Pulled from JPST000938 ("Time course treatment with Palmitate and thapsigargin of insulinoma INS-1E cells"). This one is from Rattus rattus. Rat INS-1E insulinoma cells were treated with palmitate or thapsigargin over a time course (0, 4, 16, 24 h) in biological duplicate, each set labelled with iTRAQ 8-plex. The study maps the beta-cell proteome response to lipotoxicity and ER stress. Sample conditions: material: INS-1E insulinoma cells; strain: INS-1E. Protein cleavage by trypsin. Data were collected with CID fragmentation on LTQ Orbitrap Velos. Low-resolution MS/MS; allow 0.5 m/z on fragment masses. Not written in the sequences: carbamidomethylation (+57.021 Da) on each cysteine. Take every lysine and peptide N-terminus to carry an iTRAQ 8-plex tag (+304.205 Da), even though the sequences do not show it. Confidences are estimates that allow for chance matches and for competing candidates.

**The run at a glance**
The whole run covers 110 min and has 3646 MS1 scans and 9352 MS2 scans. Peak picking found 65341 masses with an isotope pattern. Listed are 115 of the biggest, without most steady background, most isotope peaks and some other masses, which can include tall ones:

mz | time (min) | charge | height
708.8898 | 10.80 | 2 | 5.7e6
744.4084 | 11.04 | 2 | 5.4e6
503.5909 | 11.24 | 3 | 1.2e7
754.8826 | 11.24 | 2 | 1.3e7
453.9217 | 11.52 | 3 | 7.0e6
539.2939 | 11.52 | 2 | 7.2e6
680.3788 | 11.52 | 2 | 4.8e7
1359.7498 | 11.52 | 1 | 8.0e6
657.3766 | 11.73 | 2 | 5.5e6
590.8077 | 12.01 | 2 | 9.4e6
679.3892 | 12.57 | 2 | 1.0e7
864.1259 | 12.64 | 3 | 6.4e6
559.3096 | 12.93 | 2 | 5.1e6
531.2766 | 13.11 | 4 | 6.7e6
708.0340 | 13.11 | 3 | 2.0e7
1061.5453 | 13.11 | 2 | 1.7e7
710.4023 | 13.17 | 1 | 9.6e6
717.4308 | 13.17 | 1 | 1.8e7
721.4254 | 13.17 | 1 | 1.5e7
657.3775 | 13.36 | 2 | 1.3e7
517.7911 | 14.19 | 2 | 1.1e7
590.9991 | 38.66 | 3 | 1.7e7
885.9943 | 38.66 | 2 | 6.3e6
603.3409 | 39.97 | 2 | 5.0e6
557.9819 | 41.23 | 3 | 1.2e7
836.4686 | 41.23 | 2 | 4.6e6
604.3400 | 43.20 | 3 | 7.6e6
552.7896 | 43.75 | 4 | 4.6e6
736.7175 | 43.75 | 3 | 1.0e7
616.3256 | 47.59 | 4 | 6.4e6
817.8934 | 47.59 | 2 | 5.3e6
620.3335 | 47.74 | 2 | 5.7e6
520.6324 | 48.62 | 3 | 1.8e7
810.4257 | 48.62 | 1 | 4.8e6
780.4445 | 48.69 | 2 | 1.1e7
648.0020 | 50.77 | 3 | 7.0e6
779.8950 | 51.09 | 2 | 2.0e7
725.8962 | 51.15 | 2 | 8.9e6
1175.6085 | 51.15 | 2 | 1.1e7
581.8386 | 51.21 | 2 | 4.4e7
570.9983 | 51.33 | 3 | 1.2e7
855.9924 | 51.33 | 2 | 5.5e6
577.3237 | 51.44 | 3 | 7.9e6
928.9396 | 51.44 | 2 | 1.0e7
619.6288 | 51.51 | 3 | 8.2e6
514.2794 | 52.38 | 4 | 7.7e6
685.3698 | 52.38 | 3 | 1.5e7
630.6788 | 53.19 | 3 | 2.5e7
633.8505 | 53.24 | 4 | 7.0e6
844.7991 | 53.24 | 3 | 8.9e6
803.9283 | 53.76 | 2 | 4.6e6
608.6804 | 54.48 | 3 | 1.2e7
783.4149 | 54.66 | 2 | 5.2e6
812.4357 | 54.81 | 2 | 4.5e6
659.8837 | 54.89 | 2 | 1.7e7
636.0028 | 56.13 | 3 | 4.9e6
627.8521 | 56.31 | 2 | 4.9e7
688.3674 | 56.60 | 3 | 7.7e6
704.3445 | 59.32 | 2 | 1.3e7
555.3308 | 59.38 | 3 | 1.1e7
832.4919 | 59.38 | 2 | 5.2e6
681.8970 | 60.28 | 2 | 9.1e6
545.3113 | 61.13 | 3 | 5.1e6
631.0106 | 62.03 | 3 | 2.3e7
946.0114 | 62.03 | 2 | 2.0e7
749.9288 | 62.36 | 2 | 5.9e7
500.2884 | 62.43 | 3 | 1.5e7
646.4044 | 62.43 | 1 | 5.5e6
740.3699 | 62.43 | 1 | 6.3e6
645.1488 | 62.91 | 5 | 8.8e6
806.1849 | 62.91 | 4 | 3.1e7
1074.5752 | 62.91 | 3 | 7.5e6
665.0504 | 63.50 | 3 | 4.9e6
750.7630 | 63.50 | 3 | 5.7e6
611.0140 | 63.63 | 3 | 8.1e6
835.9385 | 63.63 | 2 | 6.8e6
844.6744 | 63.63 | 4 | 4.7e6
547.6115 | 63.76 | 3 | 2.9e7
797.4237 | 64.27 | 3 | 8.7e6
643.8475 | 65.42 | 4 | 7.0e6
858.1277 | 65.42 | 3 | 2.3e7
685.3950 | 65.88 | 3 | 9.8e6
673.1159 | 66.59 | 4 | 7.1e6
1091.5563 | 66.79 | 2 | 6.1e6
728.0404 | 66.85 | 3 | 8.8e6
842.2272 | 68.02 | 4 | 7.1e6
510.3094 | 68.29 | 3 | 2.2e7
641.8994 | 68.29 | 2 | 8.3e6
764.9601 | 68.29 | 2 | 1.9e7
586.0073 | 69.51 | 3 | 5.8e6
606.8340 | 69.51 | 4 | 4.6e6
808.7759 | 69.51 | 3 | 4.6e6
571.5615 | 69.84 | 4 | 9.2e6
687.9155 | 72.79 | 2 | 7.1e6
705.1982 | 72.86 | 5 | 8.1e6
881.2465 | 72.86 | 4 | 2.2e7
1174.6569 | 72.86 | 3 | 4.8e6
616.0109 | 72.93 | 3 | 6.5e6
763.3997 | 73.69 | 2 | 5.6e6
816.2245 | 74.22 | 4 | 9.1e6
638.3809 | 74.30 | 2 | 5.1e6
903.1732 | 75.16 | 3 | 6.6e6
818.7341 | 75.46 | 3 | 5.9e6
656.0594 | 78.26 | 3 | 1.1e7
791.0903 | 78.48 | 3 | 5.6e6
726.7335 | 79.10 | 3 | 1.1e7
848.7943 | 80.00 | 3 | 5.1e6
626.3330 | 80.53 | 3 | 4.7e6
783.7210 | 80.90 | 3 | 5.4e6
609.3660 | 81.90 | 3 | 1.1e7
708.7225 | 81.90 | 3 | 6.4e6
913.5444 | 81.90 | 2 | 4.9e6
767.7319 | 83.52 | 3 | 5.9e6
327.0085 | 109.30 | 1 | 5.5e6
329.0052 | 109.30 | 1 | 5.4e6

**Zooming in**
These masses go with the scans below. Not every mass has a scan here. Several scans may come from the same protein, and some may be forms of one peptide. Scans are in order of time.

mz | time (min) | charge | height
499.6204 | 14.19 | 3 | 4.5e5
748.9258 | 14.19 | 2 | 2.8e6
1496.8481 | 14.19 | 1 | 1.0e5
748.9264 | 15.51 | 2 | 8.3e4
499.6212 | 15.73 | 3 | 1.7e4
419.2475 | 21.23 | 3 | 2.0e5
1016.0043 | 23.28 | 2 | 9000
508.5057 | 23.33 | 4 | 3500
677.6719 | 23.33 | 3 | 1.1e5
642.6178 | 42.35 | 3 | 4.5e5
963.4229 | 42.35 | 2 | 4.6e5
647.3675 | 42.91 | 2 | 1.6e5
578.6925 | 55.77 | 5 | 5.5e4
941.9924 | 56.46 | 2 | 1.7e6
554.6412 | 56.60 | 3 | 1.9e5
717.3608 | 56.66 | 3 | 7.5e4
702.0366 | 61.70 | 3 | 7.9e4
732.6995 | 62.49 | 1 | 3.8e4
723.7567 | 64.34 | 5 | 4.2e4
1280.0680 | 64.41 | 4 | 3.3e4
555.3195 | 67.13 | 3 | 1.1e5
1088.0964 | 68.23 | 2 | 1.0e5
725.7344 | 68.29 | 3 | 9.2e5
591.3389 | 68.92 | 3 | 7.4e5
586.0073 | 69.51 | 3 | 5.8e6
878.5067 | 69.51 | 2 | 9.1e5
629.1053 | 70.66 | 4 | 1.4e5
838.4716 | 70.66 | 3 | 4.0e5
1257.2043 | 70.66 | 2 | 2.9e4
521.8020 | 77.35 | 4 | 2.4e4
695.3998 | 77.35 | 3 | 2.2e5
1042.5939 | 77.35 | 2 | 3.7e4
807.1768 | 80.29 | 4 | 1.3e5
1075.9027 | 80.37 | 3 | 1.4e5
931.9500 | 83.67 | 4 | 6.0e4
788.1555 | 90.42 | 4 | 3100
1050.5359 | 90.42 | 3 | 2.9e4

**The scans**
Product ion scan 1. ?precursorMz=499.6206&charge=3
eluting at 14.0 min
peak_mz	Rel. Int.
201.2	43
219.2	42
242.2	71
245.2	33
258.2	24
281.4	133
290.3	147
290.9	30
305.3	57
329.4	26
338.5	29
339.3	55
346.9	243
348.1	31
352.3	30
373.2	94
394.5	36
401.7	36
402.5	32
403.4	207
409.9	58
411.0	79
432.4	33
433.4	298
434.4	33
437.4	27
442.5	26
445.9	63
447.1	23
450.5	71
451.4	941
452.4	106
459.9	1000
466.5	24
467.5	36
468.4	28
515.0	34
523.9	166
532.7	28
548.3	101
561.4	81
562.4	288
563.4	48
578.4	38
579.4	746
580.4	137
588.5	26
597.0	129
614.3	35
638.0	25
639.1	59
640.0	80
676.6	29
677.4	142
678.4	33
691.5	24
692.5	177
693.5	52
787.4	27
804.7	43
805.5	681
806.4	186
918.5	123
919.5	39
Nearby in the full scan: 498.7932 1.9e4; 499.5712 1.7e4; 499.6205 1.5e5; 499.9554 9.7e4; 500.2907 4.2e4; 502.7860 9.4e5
Peptide candidates:
1. QDEQLQK | high, 99%
Peak identities: y2++ 290.3, y3++ 346.9, b4++ 403.4, y4++ 411.0, b1+ or y1-H2O+ 433.4, y1+ 451.4, y1+ iso1 452.4, b5++ 459.9, b6++ or y6-H2O++ 523.9, b2+ 548.3, y2-H2O+ 561.4, y2-NH3+ 562.4, y2-NH3+ iso1 563.4, y2+ 579.4, y2+ iso1 580.4, b3+ 677.4, b3+ iso1 678.4, y3+ 692.5, y3+ iso1 693.5, b4-H2O+ 787.4, b4+ 805.5, b4+ iso1 806.4, b5+ 918.5, b5+ iso1 919.5

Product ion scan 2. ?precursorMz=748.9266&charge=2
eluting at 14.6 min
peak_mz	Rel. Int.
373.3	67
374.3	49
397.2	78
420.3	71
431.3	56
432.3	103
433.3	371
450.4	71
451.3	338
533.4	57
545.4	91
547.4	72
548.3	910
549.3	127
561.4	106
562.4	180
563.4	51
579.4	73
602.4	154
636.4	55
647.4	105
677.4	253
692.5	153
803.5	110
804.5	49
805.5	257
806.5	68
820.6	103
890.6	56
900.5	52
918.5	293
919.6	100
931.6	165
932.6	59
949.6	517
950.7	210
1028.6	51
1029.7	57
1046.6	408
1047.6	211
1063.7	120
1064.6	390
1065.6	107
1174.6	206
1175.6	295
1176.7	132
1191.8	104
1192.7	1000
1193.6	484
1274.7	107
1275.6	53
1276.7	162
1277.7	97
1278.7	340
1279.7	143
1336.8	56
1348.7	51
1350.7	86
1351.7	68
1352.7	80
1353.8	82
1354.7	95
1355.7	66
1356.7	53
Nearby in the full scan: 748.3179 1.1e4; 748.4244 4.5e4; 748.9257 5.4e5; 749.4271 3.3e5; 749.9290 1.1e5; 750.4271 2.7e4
Same neutral mass as scan 1, in a different charge state. The peaks in common include that scan's b2+, b3+, b4+, b5+, y1+, y2+ and y3+.
Peptide candidates:
1. QDEQLQK | high, 99%
Peak identities: b1+ 433.3, y1+ 451.3, b2+ 548.3, b2+ iso1 549.3, y2-H2O+ 561.4, y2-NH3+ 562.4, y2-NH3+ iso1 563.4, y2+ 579.4, b3+ 677.4, y3+ 692.5, y4-NH3+ 803.5, y4-NH3+ iso1 804.5, b4+ 805.5, b4+ iso1 806.5, y4+ 820.6, a5+ 890.6, b5-H2O+ 900.5, b5+ 918.5, b5+ iso1 919.6, y5-H2O+ 931.6, y5+ 949.6, y5+ iso1 950.7, b6-H2O+ 1028.6, b6-NH3+ 1029.7, b6+ 1046.6, y6+ 1064.6, y6+ iso1 1065.6

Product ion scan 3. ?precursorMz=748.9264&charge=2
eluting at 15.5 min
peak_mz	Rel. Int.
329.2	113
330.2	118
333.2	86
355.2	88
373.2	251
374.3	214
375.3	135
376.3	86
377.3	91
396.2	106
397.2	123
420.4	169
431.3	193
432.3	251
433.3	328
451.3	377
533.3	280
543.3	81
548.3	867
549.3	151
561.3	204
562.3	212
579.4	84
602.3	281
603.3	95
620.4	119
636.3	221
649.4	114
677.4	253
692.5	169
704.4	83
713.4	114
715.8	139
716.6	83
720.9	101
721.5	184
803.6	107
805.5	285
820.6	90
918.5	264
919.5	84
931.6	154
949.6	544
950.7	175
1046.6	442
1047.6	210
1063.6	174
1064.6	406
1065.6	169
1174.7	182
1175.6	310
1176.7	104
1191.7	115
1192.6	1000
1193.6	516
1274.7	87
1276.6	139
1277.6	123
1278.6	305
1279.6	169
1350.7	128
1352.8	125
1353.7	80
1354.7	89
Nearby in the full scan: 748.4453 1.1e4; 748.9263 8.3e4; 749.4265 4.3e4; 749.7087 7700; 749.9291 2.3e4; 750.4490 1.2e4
The same precursor as scan 2. Shared peaks include that scan's b5+, b6+, y1+, y2+, y3+, y4+, y5+ and y6+.
Peptide candidates:
1. QDEQLQK | high, 99%
Peak identities: b1+ 433.3, y1+ 451.3, b2+ 548.3, b2+ iso1 549.3, y2-H2O+ 561.3, y2+ 579.4, a3+ 649.4, b3+ 677.4, y3+ 692.5, y4-NH3+ 803.6, b4+ 805.5, y4+ 820.6, b5+ 918.5, b5+ iso1 919.5, y5-H2O+ 931.6, y5+ 949.6, y5+ iso1 950.7, b6+ 1046.6, y6+ 1064.6, y6+ iso1 1065.6

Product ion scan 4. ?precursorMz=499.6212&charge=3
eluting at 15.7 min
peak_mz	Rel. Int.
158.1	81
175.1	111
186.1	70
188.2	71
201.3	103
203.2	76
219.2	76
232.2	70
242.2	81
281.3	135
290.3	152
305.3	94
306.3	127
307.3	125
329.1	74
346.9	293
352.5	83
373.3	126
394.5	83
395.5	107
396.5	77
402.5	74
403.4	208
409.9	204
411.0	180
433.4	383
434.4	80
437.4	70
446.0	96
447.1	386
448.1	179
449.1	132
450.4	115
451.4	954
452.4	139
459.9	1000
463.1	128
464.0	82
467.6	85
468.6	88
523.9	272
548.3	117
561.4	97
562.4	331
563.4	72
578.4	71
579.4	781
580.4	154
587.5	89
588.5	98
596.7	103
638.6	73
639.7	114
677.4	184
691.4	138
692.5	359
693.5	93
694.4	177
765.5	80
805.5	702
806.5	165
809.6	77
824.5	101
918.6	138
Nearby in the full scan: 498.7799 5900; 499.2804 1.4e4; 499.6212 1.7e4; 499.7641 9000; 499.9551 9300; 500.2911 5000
The same precursor as scan 1, but 2 min later. Shared peaks include that scan's b4++, b5+, b5++, y1+, y2+, y2++, y3+ and y3++.
Peptide candidates:
1. QDEQLQK | high, 98%
Peak identities: y2++ 290.3, y3++ 346.9, b4-H2O++ 394.5, b4++ 403.4, b1+ 433.4, y1+ 451.4, y1+ iso1 452.4, b5++ 459.9, b6++ or y6-H2O++ 523.9, b2+ 548.3, y2-H2O+ 561.4, y2+ 579.4, y2+ iso1 580.4, b3+ 677.4, y3+ 692.5, y3+ iso1 693.5, b4+ 805.5, b4+ iso1 806.5, b5+ 918.6

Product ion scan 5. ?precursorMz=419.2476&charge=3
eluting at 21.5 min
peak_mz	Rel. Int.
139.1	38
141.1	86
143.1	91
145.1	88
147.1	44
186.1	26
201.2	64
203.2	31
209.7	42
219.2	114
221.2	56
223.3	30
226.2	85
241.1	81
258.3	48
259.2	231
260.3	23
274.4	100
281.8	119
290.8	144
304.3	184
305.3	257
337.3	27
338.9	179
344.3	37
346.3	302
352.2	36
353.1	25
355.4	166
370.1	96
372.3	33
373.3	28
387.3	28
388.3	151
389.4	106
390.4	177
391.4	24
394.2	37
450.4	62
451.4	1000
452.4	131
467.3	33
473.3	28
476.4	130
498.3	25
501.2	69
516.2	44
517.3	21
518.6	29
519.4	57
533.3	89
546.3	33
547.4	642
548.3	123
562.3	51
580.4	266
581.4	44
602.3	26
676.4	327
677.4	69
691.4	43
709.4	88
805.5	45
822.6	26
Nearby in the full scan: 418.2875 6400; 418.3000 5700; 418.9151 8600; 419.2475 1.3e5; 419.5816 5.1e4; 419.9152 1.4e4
Peptide candidates: no peptide assigned

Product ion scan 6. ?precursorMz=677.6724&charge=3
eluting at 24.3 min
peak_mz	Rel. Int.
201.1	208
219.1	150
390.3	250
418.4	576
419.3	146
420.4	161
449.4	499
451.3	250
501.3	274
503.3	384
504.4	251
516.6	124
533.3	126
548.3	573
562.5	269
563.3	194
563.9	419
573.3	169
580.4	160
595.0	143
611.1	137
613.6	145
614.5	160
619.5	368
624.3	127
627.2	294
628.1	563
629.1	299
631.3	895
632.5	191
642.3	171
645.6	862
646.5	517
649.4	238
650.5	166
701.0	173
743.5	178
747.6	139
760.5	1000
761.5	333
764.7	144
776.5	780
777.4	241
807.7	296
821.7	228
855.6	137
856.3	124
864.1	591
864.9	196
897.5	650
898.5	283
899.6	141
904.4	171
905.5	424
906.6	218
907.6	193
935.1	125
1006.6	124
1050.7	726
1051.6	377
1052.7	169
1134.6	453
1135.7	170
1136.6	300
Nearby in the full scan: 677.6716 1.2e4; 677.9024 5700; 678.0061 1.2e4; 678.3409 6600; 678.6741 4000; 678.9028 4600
Peptide candidates:
1. LGGEDETQHEQLNTR | high, 99%
Peak identities: y3+ 390.3, b1+ 418.4, b1+ iso1 419.3, y7++ 449.4, y4+ 503.3, y9++ 563.9, y5+ 631.3, y5+ iso1 632.5, b10++ 701.0, y6+ 760.5, y6+ iso1 761.5, b5+ 776.5, b5+ iso1 777.4, y14++ 807.7, b12++ 821.7, y7+ 897.5, y7+ iso1 898.5, b6+ 905.5, b6+ iso1 906.6, b7+ 1006.6, b8+ 1134.6, b8+ iso1 1135.7

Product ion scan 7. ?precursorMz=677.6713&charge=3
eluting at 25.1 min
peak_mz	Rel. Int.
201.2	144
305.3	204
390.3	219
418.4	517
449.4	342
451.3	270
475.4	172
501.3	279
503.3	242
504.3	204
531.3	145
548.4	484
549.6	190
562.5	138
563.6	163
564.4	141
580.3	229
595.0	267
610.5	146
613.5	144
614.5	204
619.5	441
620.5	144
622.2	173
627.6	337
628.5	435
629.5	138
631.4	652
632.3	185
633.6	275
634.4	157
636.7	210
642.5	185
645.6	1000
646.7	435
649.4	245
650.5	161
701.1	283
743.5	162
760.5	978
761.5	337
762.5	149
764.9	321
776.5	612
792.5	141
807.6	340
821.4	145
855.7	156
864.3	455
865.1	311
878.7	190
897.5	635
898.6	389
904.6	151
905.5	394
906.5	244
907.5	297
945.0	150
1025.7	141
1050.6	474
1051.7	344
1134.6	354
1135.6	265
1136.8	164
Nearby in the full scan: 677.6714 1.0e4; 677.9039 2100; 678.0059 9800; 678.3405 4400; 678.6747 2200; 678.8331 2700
Same precursor as scan 6. Shared peaks include that scan's b12++, y3+, y4+, y5+, y6+, y7+, y7++ and y14++.
Peptide candidates:
1. LGGEDETQHEQLNTR | high, 99%
Peak identities: y3+ 390.3, b1+ 418.4, y7++ 449.4, b2+ 475.4, y4+ 503.3, y10++ 628.5, y5+ 631.4, y5+ iso1 632.3, b9++ 636.7, b10++ 701.1, y6+ 760.5, y6+ iso1 761.5, b11++ 764.9, b5+ 776.5, y14++ 807.6, b12++ 821.4, b13++ 878.7, y7+ 897.5, y7+ iso1 898.6, b6+ 905.5, b6+ iso1 906.5, y8+ 1025.7, b8+ 1134.6, b8+ iso1 1135.6

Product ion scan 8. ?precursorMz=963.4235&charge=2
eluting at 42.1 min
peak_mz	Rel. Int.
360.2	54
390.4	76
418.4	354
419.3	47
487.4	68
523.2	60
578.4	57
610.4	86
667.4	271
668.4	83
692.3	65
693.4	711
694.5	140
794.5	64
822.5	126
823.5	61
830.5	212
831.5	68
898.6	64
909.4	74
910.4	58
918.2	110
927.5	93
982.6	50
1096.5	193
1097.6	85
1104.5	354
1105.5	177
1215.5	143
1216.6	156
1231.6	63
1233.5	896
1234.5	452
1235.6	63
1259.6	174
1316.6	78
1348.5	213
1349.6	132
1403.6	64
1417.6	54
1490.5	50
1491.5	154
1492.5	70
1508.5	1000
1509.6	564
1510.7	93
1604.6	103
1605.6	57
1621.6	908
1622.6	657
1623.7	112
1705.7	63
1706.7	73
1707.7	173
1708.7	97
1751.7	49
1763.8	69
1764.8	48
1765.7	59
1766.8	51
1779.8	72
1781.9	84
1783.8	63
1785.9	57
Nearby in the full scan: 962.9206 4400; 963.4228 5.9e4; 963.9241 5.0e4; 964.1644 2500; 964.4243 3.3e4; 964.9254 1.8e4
Peptide candidates:
1. ICDECNYGSYQGR | high, 99%
Peak identities: y3+ 360.2, a1+ 390.4, b1+ 418.4, b1+ iso1 419.3, y4+ 523.2, b2+ 578.4, y5+ 610.4, y6+ 667.4, y6+ iso1 668.4, b3+ 693.4, b3+ iso1 694.5, a4+ 794.5, b4+ 822.5, b4+ iso1 823.5, y7+ 830.5, y7+ iso1 831.5, y8-NH3+ 927.5, b5+ 982.6, b6+ 1096.5, b6+ iso1 1097.6, y9+ 1104.5, y9+ iso1 1105.5, y10-H2O+ 1215.5, y10-NH3+ 1216.6, a7+ 1231.6, y10+ 1233.5, y10+ iso1 1234.5, b7+ 1259.6, b8+ 1316.6, y11+ 1348.5, y11+ iso1 1349.6, b9+ 1403.6, y12-H2O+ 1490.5, y12-NH3+ 1491.5, y12-NH3+ iso1 1492.5, y12+ 1508.5, y12+ iso1 1509.6, b12+ 1751.7

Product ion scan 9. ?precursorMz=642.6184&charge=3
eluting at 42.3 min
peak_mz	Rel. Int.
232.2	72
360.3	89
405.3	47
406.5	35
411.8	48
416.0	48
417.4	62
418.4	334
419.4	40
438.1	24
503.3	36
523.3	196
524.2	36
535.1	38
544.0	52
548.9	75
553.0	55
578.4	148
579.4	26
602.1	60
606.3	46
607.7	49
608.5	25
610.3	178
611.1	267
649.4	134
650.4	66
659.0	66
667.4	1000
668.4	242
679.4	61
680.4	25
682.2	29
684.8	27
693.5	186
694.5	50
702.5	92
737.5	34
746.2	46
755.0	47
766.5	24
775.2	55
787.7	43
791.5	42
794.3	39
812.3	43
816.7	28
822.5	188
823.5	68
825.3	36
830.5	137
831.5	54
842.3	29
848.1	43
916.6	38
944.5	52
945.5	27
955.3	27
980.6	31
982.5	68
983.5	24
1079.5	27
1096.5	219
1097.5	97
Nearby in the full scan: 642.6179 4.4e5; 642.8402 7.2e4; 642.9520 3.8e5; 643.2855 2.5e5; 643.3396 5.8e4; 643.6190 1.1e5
Same neutral mass as scan 8, at another charge and at about the same time. Shared peaks include scan 8's b4+, b5+, b6+, y3+, y4+, y5+, y6+ and y7+.
Peptide candidates:
1. ICDECNYGSYQGR | high, 99%
Peak identities: y2+ 232.2, y3+ 360.3, b1+ 418.4, b1+ iso1 419.4, y4+ 523.3, y4+ iso1 524.2, y9++ 553.0, b2+ 578.4, b2+ iso1 579.4, y5+ 610.3, y6-H2O+ 649.4, y6+ 667.4, y6+ iso1 668.4, b3+ or b9-H2O++ 693.5, b9++ 702.5, y12++ 755.0, b4+ 822.5, b4+ iso1 823.5, y7+ 830.5, y7+ iso1 831.5, y8+ 944.5, y8+ iso1 945.5, b5+ 982.5, b5+ iso1 983.5, b6+ 1096.5, b6+ iso1 1097.5

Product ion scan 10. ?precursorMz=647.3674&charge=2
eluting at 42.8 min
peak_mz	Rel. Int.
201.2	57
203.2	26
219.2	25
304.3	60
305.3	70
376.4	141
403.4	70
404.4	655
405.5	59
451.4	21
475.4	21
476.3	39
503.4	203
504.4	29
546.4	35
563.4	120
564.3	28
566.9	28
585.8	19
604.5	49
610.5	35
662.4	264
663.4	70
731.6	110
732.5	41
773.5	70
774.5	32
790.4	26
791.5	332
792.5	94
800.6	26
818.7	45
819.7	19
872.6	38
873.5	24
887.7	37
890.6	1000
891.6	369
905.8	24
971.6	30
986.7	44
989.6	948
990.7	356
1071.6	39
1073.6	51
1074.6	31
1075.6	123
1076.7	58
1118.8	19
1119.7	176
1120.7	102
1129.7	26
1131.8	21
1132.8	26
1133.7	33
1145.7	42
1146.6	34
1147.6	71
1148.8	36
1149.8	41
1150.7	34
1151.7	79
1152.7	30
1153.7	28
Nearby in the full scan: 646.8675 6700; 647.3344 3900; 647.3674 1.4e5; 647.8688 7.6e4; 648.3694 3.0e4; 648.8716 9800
Peptide candidates:
1. VVEVSSVDR | high, 99%
Peak identities: a1+ 376.4, b1+ 404.4, b1+ iso1 405.5, a2+ 475.4, y4+ 476.3, b2+ 503.4, b2+ iso1 504.4, y5-NH3+ 546.4, y5+ 563.4, y5+ iso1 564.3, a3+ 604.5, y6+ 662.4, y6+ iso1 663.4, b4+ 731.6, b4+ iso1 732.5, y7-H2O+ 773.5, y7+ 791.5, y7+ iso1 792.5, b5-H2O+ 800.6, b5+ 818.7, b5+ iso1 819.7, y8-H2O+ 872.6, y8+ 890.6, y8+ iso1 891.6, b7-H2O+ 986.7, b8+ 1119.7, b8+ iso1 1120.7

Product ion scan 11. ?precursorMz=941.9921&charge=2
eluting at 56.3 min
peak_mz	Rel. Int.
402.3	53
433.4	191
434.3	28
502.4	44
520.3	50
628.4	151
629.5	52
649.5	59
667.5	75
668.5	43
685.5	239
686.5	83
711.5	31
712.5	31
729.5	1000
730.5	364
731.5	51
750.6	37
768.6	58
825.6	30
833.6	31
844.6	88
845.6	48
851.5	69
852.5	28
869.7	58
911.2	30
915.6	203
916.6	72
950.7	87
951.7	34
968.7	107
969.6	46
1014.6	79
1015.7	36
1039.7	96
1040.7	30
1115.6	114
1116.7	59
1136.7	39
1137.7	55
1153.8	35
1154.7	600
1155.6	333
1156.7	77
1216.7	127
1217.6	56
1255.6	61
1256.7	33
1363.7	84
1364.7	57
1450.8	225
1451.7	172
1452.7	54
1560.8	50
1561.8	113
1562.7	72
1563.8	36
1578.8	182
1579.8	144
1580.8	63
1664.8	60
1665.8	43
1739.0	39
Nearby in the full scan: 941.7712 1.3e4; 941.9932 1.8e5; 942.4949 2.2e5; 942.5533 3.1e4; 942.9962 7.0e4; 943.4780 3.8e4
Peptide candidates:
1. QSFTTVADTPENLR | high, 99%
Peak identities: y3+ 402.3, b1+ 433.4, b1+ iso1 434.3, b2-H2O+ 502.4, b2+ 520.3, y5+ 628.4, y5+ iso1 629.5, b3-H2O+ 649.5, b3+ 667.5, b3+ iso1 668.5, y6-H2O+ 711.5, y6+ 729.5, y6+ iso1 730.5, b4-H2O+ 750.6, b4+ 768.6, y7+ 844.6, y7+ iso1 845.6, b5-H2O+ 851.5, b5+ 869.7, y8+ 915.6, y8+ iso1 916.6, b6-H2O+ 950.7, b6+ 968.7, b6+ iso1 969.6, y9+ 1014.6, y9+ iso1 1015.7, b7+ 1039.7, b7+ iso1 1040.7, y10+ 1115.6, y10+ iso1 1116.7, b8-H2O+ 1136.7, b8-NH3+ 1137.7, b8+ 1154.7, b8+ iso1 1155.6, y11+ 1216.7, y11+ iso1 1217.6, b9+ 1255.6, b9+ iso1 1256.7, y12+ 1363.7, y12+ iso1 1364.7, y13+ 1450.8, y13+ iso1 1451.7, b12-NH3+ 1578.8, b12-NH3+ iso1 1579.8

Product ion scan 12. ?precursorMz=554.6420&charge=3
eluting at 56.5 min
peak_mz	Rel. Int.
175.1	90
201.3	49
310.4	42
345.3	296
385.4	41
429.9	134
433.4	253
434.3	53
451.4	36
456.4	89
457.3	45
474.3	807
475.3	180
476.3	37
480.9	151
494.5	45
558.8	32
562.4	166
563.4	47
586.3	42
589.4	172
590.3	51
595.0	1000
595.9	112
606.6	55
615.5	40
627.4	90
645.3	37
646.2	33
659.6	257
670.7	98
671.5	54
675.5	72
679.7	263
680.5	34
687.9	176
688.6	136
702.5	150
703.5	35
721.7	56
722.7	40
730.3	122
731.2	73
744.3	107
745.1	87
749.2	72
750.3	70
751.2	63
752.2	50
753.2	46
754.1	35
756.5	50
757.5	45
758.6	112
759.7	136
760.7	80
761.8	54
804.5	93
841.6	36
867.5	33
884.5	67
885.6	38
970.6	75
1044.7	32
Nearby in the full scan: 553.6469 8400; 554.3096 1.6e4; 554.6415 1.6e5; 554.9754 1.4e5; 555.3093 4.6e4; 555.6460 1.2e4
Peptide candidates:
1. QELERLDEGLR | high, 99%
Peak identities: y1+ 175.1, y3+ 345.3, y7++ 429.9, b1+ 433.4, b1+ iso1 434.3, y4-H2O+ 456.4, y4+ 474.3, y4+ iso1 475.3, b5++ 480.9, y8++ 494.5, b2+ 562.4, b2+ iso1 563.4, y5+ 589.4, y5+ iso1 590.3, b7++ 595.0, y10++ 615.5, b8++ 659.6, b3+ 675.5, b9++ 687.9, y6+ 702.5, y6+ iso1 703.5, b4+ 804.5, y8-NH3+ 970.6

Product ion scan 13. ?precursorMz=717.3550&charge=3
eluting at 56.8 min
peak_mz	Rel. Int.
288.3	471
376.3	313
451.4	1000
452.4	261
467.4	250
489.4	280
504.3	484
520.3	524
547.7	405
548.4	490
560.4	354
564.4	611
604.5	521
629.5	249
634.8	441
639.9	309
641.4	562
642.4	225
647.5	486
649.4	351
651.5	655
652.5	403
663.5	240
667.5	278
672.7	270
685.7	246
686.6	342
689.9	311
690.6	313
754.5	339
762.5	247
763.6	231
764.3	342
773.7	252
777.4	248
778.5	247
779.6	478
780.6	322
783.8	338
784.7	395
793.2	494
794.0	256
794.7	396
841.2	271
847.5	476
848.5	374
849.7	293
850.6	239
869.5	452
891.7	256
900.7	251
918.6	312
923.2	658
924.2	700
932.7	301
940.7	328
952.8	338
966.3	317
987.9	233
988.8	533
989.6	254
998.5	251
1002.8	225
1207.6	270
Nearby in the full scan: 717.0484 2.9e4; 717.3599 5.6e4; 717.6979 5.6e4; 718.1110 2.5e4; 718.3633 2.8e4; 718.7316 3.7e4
Peptide candidates:
1. ALASAEASM[Oxidation]EDLHSEIR | fairly high, 90%
Peak identities: y2+ 288.3, b1+ 376.3, b2+ 489.4, y4+ 504.3, b3+ 560.4, b4-H2O+ 629.5, y5+ 641.4, y5+ iso1 642.4, b4+ 647.5, b11-H2O++ 689.9, y6+ 754.5, b6+ 847.5, y7+ 869.5, b7+ 918.6, b16++ 988.8, y8+ 998.5

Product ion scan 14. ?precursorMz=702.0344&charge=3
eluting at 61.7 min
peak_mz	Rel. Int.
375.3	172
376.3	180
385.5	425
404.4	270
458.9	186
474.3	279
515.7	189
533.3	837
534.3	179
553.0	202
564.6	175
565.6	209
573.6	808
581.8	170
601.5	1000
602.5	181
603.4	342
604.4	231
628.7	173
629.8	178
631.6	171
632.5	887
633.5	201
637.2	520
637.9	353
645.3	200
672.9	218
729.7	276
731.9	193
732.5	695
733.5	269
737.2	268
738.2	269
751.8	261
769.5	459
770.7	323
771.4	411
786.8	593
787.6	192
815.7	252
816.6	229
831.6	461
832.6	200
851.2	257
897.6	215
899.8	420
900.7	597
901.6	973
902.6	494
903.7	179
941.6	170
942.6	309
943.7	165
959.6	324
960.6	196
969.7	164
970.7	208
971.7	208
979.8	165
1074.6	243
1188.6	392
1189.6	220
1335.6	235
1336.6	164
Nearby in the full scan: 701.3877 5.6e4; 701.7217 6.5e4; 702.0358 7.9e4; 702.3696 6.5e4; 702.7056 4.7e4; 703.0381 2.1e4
Peptide candidates:
1. VEVHFNDQVEEVSIR | high, 99%
Peak identities: y3+ 375.3, a1+ 376.3, b4++ 385.5, b1+ 404.4, b5++ 458.9, y4+ 474.3, b2+ 533.3, b2+ iso1 534.3, b7++ 573.6, y5+ 603.4, b3+ 632.5, b3+ iso1 633.5, b8++ 637.2, y6+ 732.5, y6+ iso1 733.5, y12++ 737.2, b10++ 751.8, b4+ 769.5, y13++ 786.8, y7+ 831.6, y7+ iso1 832.6, y14++ 851.2, y8-H2O+ 941.6, y8+ 959.6, y8+ iso1 960.6, y9+ 1074.6, y10+ 1188.6, y10+ iso1 1189.6, y11+ 1335.6, y11+ iso1 1336.6

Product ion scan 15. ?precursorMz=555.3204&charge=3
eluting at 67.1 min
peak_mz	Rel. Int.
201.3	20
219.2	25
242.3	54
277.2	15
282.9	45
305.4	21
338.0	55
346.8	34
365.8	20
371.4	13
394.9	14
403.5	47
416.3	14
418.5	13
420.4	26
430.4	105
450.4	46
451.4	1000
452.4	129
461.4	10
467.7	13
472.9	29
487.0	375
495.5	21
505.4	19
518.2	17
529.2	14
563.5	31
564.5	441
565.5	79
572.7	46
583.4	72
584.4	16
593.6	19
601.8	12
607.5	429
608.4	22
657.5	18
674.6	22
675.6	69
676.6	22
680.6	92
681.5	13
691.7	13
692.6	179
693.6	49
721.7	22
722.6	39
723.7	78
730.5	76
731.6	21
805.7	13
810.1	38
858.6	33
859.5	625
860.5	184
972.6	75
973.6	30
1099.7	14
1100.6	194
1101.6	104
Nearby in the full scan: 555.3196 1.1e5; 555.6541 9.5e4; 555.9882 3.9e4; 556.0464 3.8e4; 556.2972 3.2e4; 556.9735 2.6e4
Peptide candidates:
1. DYFEIQIK | high, 99%
Peak identities: y2++ 282.9, y3++ 346.8, y4++ 403.5, b1+ 420.4, b4++ 430.4, y1+ 451.4, y1+ iso1 452.4, b5++ 487.0, y2+ 564.5, b2+ 583.4, b2+ iso1 584.4, b7++ 607.5, y3-H2O+ 674.6, y3-NH3+ 675.6, y3-NH3+ iso1 676.6, y3+ 692.6, y3+ iso1 693.6, b3+ 730.5, b3+ iso1 731.6, b4+ 859.5, b4+ iso1 860.5, b5+ 972.6, b5+ iso1 973.6, b6+ 1100.6, b6+ iso1 1101.6

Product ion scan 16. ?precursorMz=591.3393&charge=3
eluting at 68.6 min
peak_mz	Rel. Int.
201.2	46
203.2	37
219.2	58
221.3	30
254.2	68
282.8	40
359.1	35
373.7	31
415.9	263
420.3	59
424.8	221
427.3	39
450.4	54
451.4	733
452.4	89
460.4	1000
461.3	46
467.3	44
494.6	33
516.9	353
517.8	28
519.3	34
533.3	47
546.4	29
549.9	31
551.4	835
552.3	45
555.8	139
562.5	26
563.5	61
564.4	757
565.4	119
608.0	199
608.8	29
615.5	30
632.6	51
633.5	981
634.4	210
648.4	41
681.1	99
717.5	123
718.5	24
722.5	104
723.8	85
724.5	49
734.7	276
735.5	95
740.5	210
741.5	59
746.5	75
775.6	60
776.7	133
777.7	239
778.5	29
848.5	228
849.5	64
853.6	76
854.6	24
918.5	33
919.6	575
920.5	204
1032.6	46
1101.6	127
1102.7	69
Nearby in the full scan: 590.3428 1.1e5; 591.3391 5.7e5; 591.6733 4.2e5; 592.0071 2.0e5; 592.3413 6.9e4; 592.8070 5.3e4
Peptide candidates:
1. M[Oxidation]VWTPLCLK | very low, 25%
2. SLM[Oxidation]NSAINGIK | very low, 5%
More than one sequence is compatible with the scan.
Peak identities (best match): y2++ 282.8, y1+ 451.4, b2-H2O+ 533.3, b2+ 551.4, b2+ iso1 552.3, y2+ 564.4, y2+ iso1 565.4

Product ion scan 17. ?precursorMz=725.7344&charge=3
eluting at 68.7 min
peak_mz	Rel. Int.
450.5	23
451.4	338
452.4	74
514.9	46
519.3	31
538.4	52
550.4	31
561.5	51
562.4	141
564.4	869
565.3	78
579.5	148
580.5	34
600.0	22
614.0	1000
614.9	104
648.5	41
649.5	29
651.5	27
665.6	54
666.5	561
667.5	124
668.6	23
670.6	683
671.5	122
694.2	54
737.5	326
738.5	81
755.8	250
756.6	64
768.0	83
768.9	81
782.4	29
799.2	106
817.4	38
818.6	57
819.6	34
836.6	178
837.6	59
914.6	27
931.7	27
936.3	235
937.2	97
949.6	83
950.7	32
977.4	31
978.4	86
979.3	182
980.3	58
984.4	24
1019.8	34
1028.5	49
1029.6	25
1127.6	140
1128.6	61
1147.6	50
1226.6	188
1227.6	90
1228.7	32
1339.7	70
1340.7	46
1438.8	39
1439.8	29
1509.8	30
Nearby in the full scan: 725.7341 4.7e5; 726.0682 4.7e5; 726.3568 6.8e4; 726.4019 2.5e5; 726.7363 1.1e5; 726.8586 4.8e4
Peptide candidates:
1. FDM[Oxidation]AENVVIVASQK | high, 99%
Peak identities: y1+ 451.4, b1+ 452.4, y2-H2O+ 561.5, y2-NH3+ 562.4, b7++ 564.4, y2+ 579.5, y2+ iso1 580.5, b8++ 614.0, y3-H2O+ 648.5, y3+ 666.5, y3+ iso1 667.5, b9++ 670.6, y4+ 737.5, y4+ iso1 738.5, b11++ 755.8, b12++ 799.2, y5-H2O+ 818.6, y5+ 836.6, y5+ iso1 837.6, b5+ 914.6, y6-H2O+ 931.7, y6+ 949.6, y6+ iso1 950.7, b6+ 1028.5, b6+ iso1 1029.6, b7+ 1127.6, b7+ iso1 1128.6, b8+ 1226.6, b8+ iso1 1227.6, b9+ 1339.7, b9+ iso1 1340.7, b10+ 1438.8, b10+ iso1 1439.8, b11+ 1509.8

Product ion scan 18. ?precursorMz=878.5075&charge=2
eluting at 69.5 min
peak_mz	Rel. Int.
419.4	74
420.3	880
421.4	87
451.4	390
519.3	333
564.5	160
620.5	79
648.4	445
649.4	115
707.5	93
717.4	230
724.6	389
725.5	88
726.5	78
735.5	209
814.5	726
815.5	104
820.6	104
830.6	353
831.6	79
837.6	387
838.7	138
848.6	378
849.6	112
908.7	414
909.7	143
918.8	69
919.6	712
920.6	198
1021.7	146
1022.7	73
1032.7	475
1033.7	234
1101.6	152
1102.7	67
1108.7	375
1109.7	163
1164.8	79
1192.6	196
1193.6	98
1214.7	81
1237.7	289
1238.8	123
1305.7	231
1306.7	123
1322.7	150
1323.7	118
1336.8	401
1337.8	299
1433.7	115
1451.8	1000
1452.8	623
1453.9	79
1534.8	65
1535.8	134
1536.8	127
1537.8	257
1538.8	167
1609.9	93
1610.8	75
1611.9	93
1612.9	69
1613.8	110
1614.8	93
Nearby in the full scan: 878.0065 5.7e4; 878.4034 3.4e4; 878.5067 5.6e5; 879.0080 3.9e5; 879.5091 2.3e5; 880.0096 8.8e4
Peptide candidates:
1. DVESLALCLK | high, 99%
Peak identities: b1+ 420.3, b1+ iso1 421.4, y1+ 451.4, b2+ 519.3, y2+ 564.5, a3+ 620.5, b3+ 648.4, b3+ iso1 649.4, a4+ or y3-NH3+ 707.5, b4-H2O+ 717.4, y3+ 724.6, y3+ iso1 725.5, b4+ 735.5, y4-NH3+ 820.6, b5-H2O+ 830.6, b5-H2O+ iso1 831.6, y4+ 837.6, y4+ iso1 838.7, b5+ 848.6, b5+ iso1 849.6, y5+ 908.7, y5+ iso1 909.7, b6+ 919.6, b6+ iso1 920.6, y6+ 1021.7, y6+ iso1 1022.7, b7+ 1032.7, b7+ iso1 1033.7, y7+ 1108.7, y7+ iso1 1109.7, a8+ 1164.8, b8+ 1192.6, b8+ iso1 1193.6, y8+ 1237.7, y8+ iso1 1238.8, b9+ 1305.7, b9+ iso1 1306.7, y9+ 1336.8, y9+ iso1 1337.8

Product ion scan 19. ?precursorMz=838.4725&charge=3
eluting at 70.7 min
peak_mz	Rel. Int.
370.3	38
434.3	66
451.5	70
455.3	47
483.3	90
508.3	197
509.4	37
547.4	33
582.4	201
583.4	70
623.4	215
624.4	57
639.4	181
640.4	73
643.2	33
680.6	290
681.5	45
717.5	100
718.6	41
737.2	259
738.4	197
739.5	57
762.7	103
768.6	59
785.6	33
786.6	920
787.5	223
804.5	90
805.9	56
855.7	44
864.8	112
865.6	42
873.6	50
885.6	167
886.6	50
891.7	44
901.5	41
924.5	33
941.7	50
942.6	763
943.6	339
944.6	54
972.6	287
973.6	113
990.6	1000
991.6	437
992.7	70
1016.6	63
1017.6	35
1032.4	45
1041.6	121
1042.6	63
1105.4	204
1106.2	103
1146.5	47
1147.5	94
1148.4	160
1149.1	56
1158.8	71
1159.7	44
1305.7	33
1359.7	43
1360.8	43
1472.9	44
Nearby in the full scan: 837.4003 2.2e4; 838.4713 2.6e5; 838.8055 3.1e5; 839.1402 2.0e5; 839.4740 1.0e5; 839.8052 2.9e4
Peptide candidates:
1. ELGLSSVPASGGLVGVYN[Deamidated]GK | fairly high, 95%
Peak identities: y1+ 451.5, y2+ 508.3, y2+ iso1 509.4, b2+ 547.4, y3+ 623.4, y3+ iso1 624.4, b12++ 680.6, b4+ 717.5, b4+ iso1 718.6, b13++ 737.2, y13++ 762.7, y4-H2O+ 768.6, b14++ or y4+ 786.6, b5+ 804.5, b16++ 864.8, b6-H2O+ 873.6, y5+ 885.6, y5+ iso1 886.6, y6-H2O+ 924.5, y6+ 942.6, y6+ iso1 943.6, b7-H2O+ 972.6, b7-H2O+ iso1 973.6, b7+ 990.6, b7+ iso1 991.6, y7+ 1041.6, y7+ iso1 1042.6, b9+ 1158.8, b9+ iso1 1159.7, b12+ 1359.7, b12+ iso1 1360.8, b13+ 1472.9

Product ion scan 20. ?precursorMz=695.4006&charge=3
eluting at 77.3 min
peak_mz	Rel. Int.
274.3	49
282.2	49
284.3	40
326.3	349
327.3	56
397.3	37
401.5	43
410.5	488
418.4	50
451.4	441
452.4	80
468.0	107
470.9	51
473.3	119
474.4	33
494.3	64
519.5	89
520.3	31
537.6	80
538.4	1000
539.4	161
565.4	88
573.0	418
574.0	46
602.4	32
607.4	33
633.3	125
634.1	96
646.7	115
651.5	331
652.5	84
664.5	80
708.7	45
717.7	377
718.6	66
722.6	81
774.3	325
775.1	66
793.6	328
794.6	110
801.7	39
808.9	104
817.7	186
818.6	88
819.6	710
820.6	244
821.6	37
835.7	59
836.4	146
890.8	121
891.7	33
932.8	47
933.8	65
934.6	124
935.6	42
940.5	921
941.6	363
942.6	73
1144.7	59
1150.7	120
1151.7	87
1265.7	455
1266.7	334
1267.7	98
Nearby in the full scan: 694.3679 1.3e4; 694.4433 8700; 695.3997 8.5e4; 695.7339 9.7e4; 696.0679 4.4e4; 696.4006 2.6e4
Peptide candidates:
1. LM[Oxidation]VEFPLDPALSK | high, 99%
Peak identities: y3++ 326.3, y5++ 410.5, b1+ 418.4, y1+ 451.4, y1+ iso1 452.4, y6++ 468.0, b6++ 519.5, y2+ 538.4, y2+ iso1 539.4, b2+ 565.4, y8++ 573.0, b8++ 633.3, y9++ 646.7, y3+ 651.5, y3+ iso1 652.5, b3+ 664.5, b10++ 717.7, y4+ 722.6, b11++ 774.3, b4+ 793.6, b4+ iso1 794.6, b12++ 817.7, y5+ 819.6, y5+ iso1 820.6, y6+ 934.6, y6+ iso1 935.6, b5+ 940.5, b5+ iso1 941.6, y8+ 1144.7, b7+ 1150.7, b7+ iso1 1151.7, b8+ 1265.7, b8+ iso1 1266.7

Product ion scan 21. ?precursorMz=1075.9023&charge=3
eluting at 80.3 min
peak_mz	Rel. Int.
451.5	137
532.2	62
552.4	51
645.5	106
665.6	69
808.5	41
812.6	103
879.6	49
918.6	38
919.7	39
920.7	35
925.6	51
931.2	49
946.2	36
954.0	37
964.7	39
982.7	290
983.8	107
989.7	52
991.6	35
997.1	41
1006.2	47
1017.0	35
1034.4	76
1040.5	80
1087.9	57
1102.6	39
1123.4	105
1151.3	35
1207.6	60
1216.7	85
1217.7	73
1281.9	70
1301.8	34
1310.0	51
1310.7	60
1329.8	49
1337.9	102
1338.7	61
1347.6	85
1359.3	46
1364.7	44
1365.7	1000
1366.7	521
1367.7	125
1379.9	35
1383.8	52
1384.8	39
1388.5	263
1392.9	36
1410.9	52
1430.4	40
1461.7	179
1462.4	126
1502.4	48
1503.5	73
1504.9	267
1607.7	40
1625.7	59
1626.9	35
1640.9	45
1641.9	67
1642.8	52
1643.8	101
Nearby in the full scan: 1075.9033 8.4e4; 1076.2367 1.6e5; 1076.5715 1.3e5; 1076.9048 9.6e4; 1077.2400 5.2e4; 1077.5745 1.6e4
Peptide candidates:
1. TVDGM[Oxidation]QQEGVPYTGILYAGIM[Oxidation]LTK | high, 99%
Peak identities: y1+ 451.5, y2+ 552.4, y4+ 812.6, y5+ 925.6, y14++ 931.2, y6-H2O+ 964.7, y6+ 982.7, y6+ iso1 983.8, b19++ 1151.3, b20++ 1207.6, y8+ 1216.7, y8+ iso1 1217.7, y9+ 1329.8, b22++ 1337.9, b10+ 1365.7, b10+ iso1 1366.7, b23++ 1388.5, y23++ 1410.9, b12+ 1625.7, b12+ iso1 1626.9

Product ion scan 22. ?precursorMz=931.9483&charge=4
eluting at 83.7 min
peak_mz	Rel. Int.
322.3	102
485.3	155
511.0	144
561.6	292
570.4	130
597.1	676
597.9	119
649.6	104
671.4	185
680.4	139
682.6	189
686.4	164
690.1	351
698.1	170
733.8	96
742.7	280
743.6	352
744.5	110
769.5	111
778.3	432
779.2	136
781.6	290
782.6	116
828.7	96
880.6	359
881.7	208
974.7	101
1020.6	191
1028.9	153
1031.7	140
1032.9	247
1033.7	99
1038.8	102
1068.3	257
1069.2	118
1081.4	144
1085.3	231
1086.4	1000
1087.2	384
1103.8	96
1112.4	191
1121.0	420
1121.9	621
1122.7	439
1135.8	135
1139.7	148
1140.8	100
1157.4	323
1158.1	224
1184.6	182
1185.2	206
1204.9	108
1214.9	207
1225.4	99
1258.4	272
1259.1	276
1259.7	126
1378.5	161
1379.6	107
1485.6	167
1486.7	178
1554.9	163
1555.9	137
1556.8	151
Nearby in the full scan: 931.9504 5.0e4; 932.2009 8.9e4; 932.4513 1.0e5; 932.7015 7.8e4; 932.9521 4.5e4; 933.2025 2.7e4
Peptide candidates:
1. YTIVVSATASDAAPLQYLAP[Oxidation]YSGCSM[Oxidation]GEYFR | medium, 65%
Peak identities: y2+ 322.3, y3+ 485.3, y5+ 671.4, b3+ 682.6, y12++ 743.6, b13++ 778.3, b4+ 781.6, b4+ iso1 782.6, b5+ 880.6, b5+ iso1 881.7, b7+ 1038.8, b18++ 1085.3, y18++ 1086.4, b19++ 1121.0, y19++ 1121.9, b8+ 1139.7, b8+ iso1 1140.8, y20++ 1157.4, y21++ 1214.9, y22++ 1258.4, b21++ 1259.1, y12+ 1485.6, y12+ iso1 1486.7, b13+ 1554.9, b13+ iso1 1555.9

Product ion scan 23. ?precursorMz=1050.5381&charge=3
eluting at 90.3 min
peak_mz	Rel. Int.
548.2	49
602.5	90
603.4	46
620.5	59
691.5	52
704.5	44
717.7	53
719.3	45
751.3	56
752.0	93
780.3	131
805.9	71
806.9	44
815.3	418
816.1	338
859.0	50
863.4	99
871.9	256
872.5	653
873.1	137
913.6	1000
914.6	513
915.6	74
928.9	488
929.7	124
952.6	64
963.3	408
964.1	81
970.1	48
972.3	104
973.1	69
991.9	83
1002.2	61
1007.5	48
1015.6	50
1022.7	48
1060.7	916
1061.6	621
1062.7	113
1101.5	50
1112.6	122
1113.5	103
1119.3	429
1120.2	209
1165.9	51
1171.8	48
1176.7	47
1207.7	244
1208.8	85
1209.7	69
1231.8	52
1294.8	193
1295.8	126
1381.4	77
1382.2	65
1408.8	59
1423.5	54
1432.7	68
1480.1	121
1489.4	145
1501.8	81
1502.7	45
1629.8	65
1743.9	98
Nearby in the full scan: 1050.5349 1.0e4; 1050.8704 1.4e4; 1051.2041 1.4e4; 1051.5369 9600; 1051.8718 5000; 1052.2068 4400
Peptide candidates:
1. TTIANM[Oxidation]CPEYGAILSFFPVDNVTLR | high, 99%
Peak identities: y5+ or b3-H2O+ 602.5, b3+ 620.5, b4+ 691.5, y12++ 704.5, b12++ 815.3, b13++ 871.9, y8+ 913.6, y8+ iso1 914.6, b14++ 928.9, b6+ 952.6, b15-H2O++ 963.3, b15++ 972.3, y9+ 1060.7, y9+ iso1 1061.6, b7+ 1112.6, b7+ iso1 1113.5, b17++ 1119.3, y10+ 1207.7, y10+ iso1 1208.8, y11+ 1294.8, y11+ iso1 1295.8, b22++ 1381.4, b10+ 1501.8, b10+ iso1 1502.7, b12+ 1629.8

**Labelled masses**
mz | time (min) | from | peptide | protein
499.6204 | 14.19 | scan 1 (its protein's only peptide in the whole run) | QDEQLQK | Clta (rests on one peptide)
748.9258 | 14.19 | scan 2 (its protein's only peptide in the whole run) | QDEQLQK | Clta (rests on one peptide)
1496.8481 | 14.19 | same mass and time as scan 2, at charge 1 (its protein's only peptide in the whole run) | QDEQLQK | Clta (rests on one peptide)
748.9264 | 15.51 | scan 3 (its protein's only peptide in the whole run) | QDEQLQK | Clta (rests on one peptide)
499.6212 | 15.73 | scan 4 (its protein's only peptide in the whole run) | QDEQLQK | Clta (rests on one peptide)
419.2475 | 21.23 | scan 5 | unlabelled | -
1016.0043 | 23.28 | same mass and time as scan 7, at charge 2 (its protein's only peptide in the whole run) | LGGEDETQHEQLNTR | Adam22 (rests on one peptide)
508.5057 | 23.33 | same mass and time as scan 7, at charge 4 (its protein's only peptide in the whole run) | LGGEDETQHEQLNTR | Adam22 (rests on one peptide)
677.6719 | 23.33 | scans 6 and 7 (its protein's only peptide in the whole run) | LGGEDETQHEQLNTR | Adam22 (rests on one peptide)
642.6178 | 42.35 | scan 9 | ICDECNYGSYQGR | Phf5a
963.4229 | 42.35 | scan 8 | ICDECNYGSYQGR | Phf5a
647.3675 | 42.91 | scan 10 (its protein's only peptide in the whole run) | VVEVSSVDR | Gnl3l (rests on one peptide)
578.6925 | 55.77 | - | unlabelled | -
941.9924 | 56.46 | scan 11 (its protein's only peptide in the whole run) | QSFTTVADTPENLR | Nebl (rests on one peptide)
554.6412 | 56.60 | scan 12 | QELERLDEGLR | Huwe1
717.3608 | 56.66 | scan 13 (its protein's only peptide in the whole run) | ALASAEASM[Oxidation]EDLHSEIR | Spg11 (rests on one peptide)
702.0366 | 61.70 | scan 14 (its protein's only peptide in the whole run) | VEVHFNDQVEEVSIR | Tbcel (rests on one peptide)
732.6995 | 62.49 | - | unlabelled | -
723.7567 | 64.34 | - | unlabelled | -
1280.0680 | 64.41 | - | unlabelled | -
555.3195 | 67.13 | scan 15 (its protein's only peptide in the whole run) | DYFEIQIK | Rnf14 (rests on one peptide)
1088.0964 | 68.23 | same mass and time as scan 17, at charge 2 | FDM[Oxidation]AENVVIVASQK | Huwe1
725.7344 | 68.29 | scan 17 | FDM[Oxidation]AENVVIVASQK | Huwe1
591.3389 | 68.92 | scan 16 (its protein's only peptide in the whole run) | M[Oxidation]VWTPLCLK (only a guess) | Hmgcs1, if the peptide is right (rests on one peptide)
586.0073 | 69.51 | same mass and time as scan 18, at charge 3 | DVESLALCLK | Faah
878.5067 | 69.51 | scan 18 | DVESLALCLK | Faah
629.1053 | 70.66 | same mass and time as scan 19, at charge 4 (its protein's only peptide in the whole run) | ELGLSSVPASGGLVGVYN[Deamidated]GK | Pcyox1 (rests on one peptide)
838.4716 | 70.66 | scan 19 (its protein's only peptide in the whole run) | ELGLSSVPASGGLVGVYN[Deamidated]GK | Pcyox1 (rests on one peptide)
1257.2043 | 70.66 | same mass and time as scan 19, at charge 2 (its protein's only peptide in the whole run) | ELGLSSVPASGGLVGVYN[Deamidated]GK | Pcyox1 (rests on one peptide)
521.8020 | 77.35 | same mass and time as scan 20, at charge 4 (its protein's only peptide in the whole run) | LM[Oxidation]VEFPLDPALSK | Dhx38 (rests on one peptide)
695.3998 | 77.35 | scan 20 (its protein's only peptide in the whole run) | LM[Oxidation]VEFPLDPALSK | Dhx38 (rests on one peptide)
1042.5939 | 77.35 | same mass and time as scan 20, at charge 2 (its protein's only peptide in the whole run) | LM[Oxidation]VEFPLDPALSK | Dhx38 (rests on one peptide)
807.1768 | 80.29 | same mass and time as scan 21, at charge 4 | TVDGM[Oxidation]QQEGVPYTGILYAGIM[Oxidation]LTK | Gart
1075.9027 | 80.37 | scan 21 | TVDGM[Oxidation]QQEGVPYTGILYAGIM[Oxidation]LTK | Gart
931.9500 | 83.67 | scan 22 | YTIVVSATASDAAPLQYLAP[Oxidation]YSGCSM[Oxidation]GEYFR (uncertain) | Atp5f1a, if the peptide is right
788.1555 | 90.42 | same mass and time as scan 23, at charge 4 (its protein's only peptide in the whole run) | TTIANM[Oxidation]CPEYGAILSFFPVDNVTLR | Ireb2 (rests on one peptide)
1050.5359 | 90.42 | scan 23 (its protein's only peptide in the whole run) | TTIANM[Oxidation]CPEYGAILSFFPVDNVTLR | Ireb2 (rests on one peptide)

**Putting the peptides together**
- Scans 12 and 17: 2 peptides of E3 ubiquitin-protein ligase HUWE1 (Huwe1, P51593, Rattus norvegicus). These scans cover residues 3762-3775 and 4083-4093 of its 4454 residues.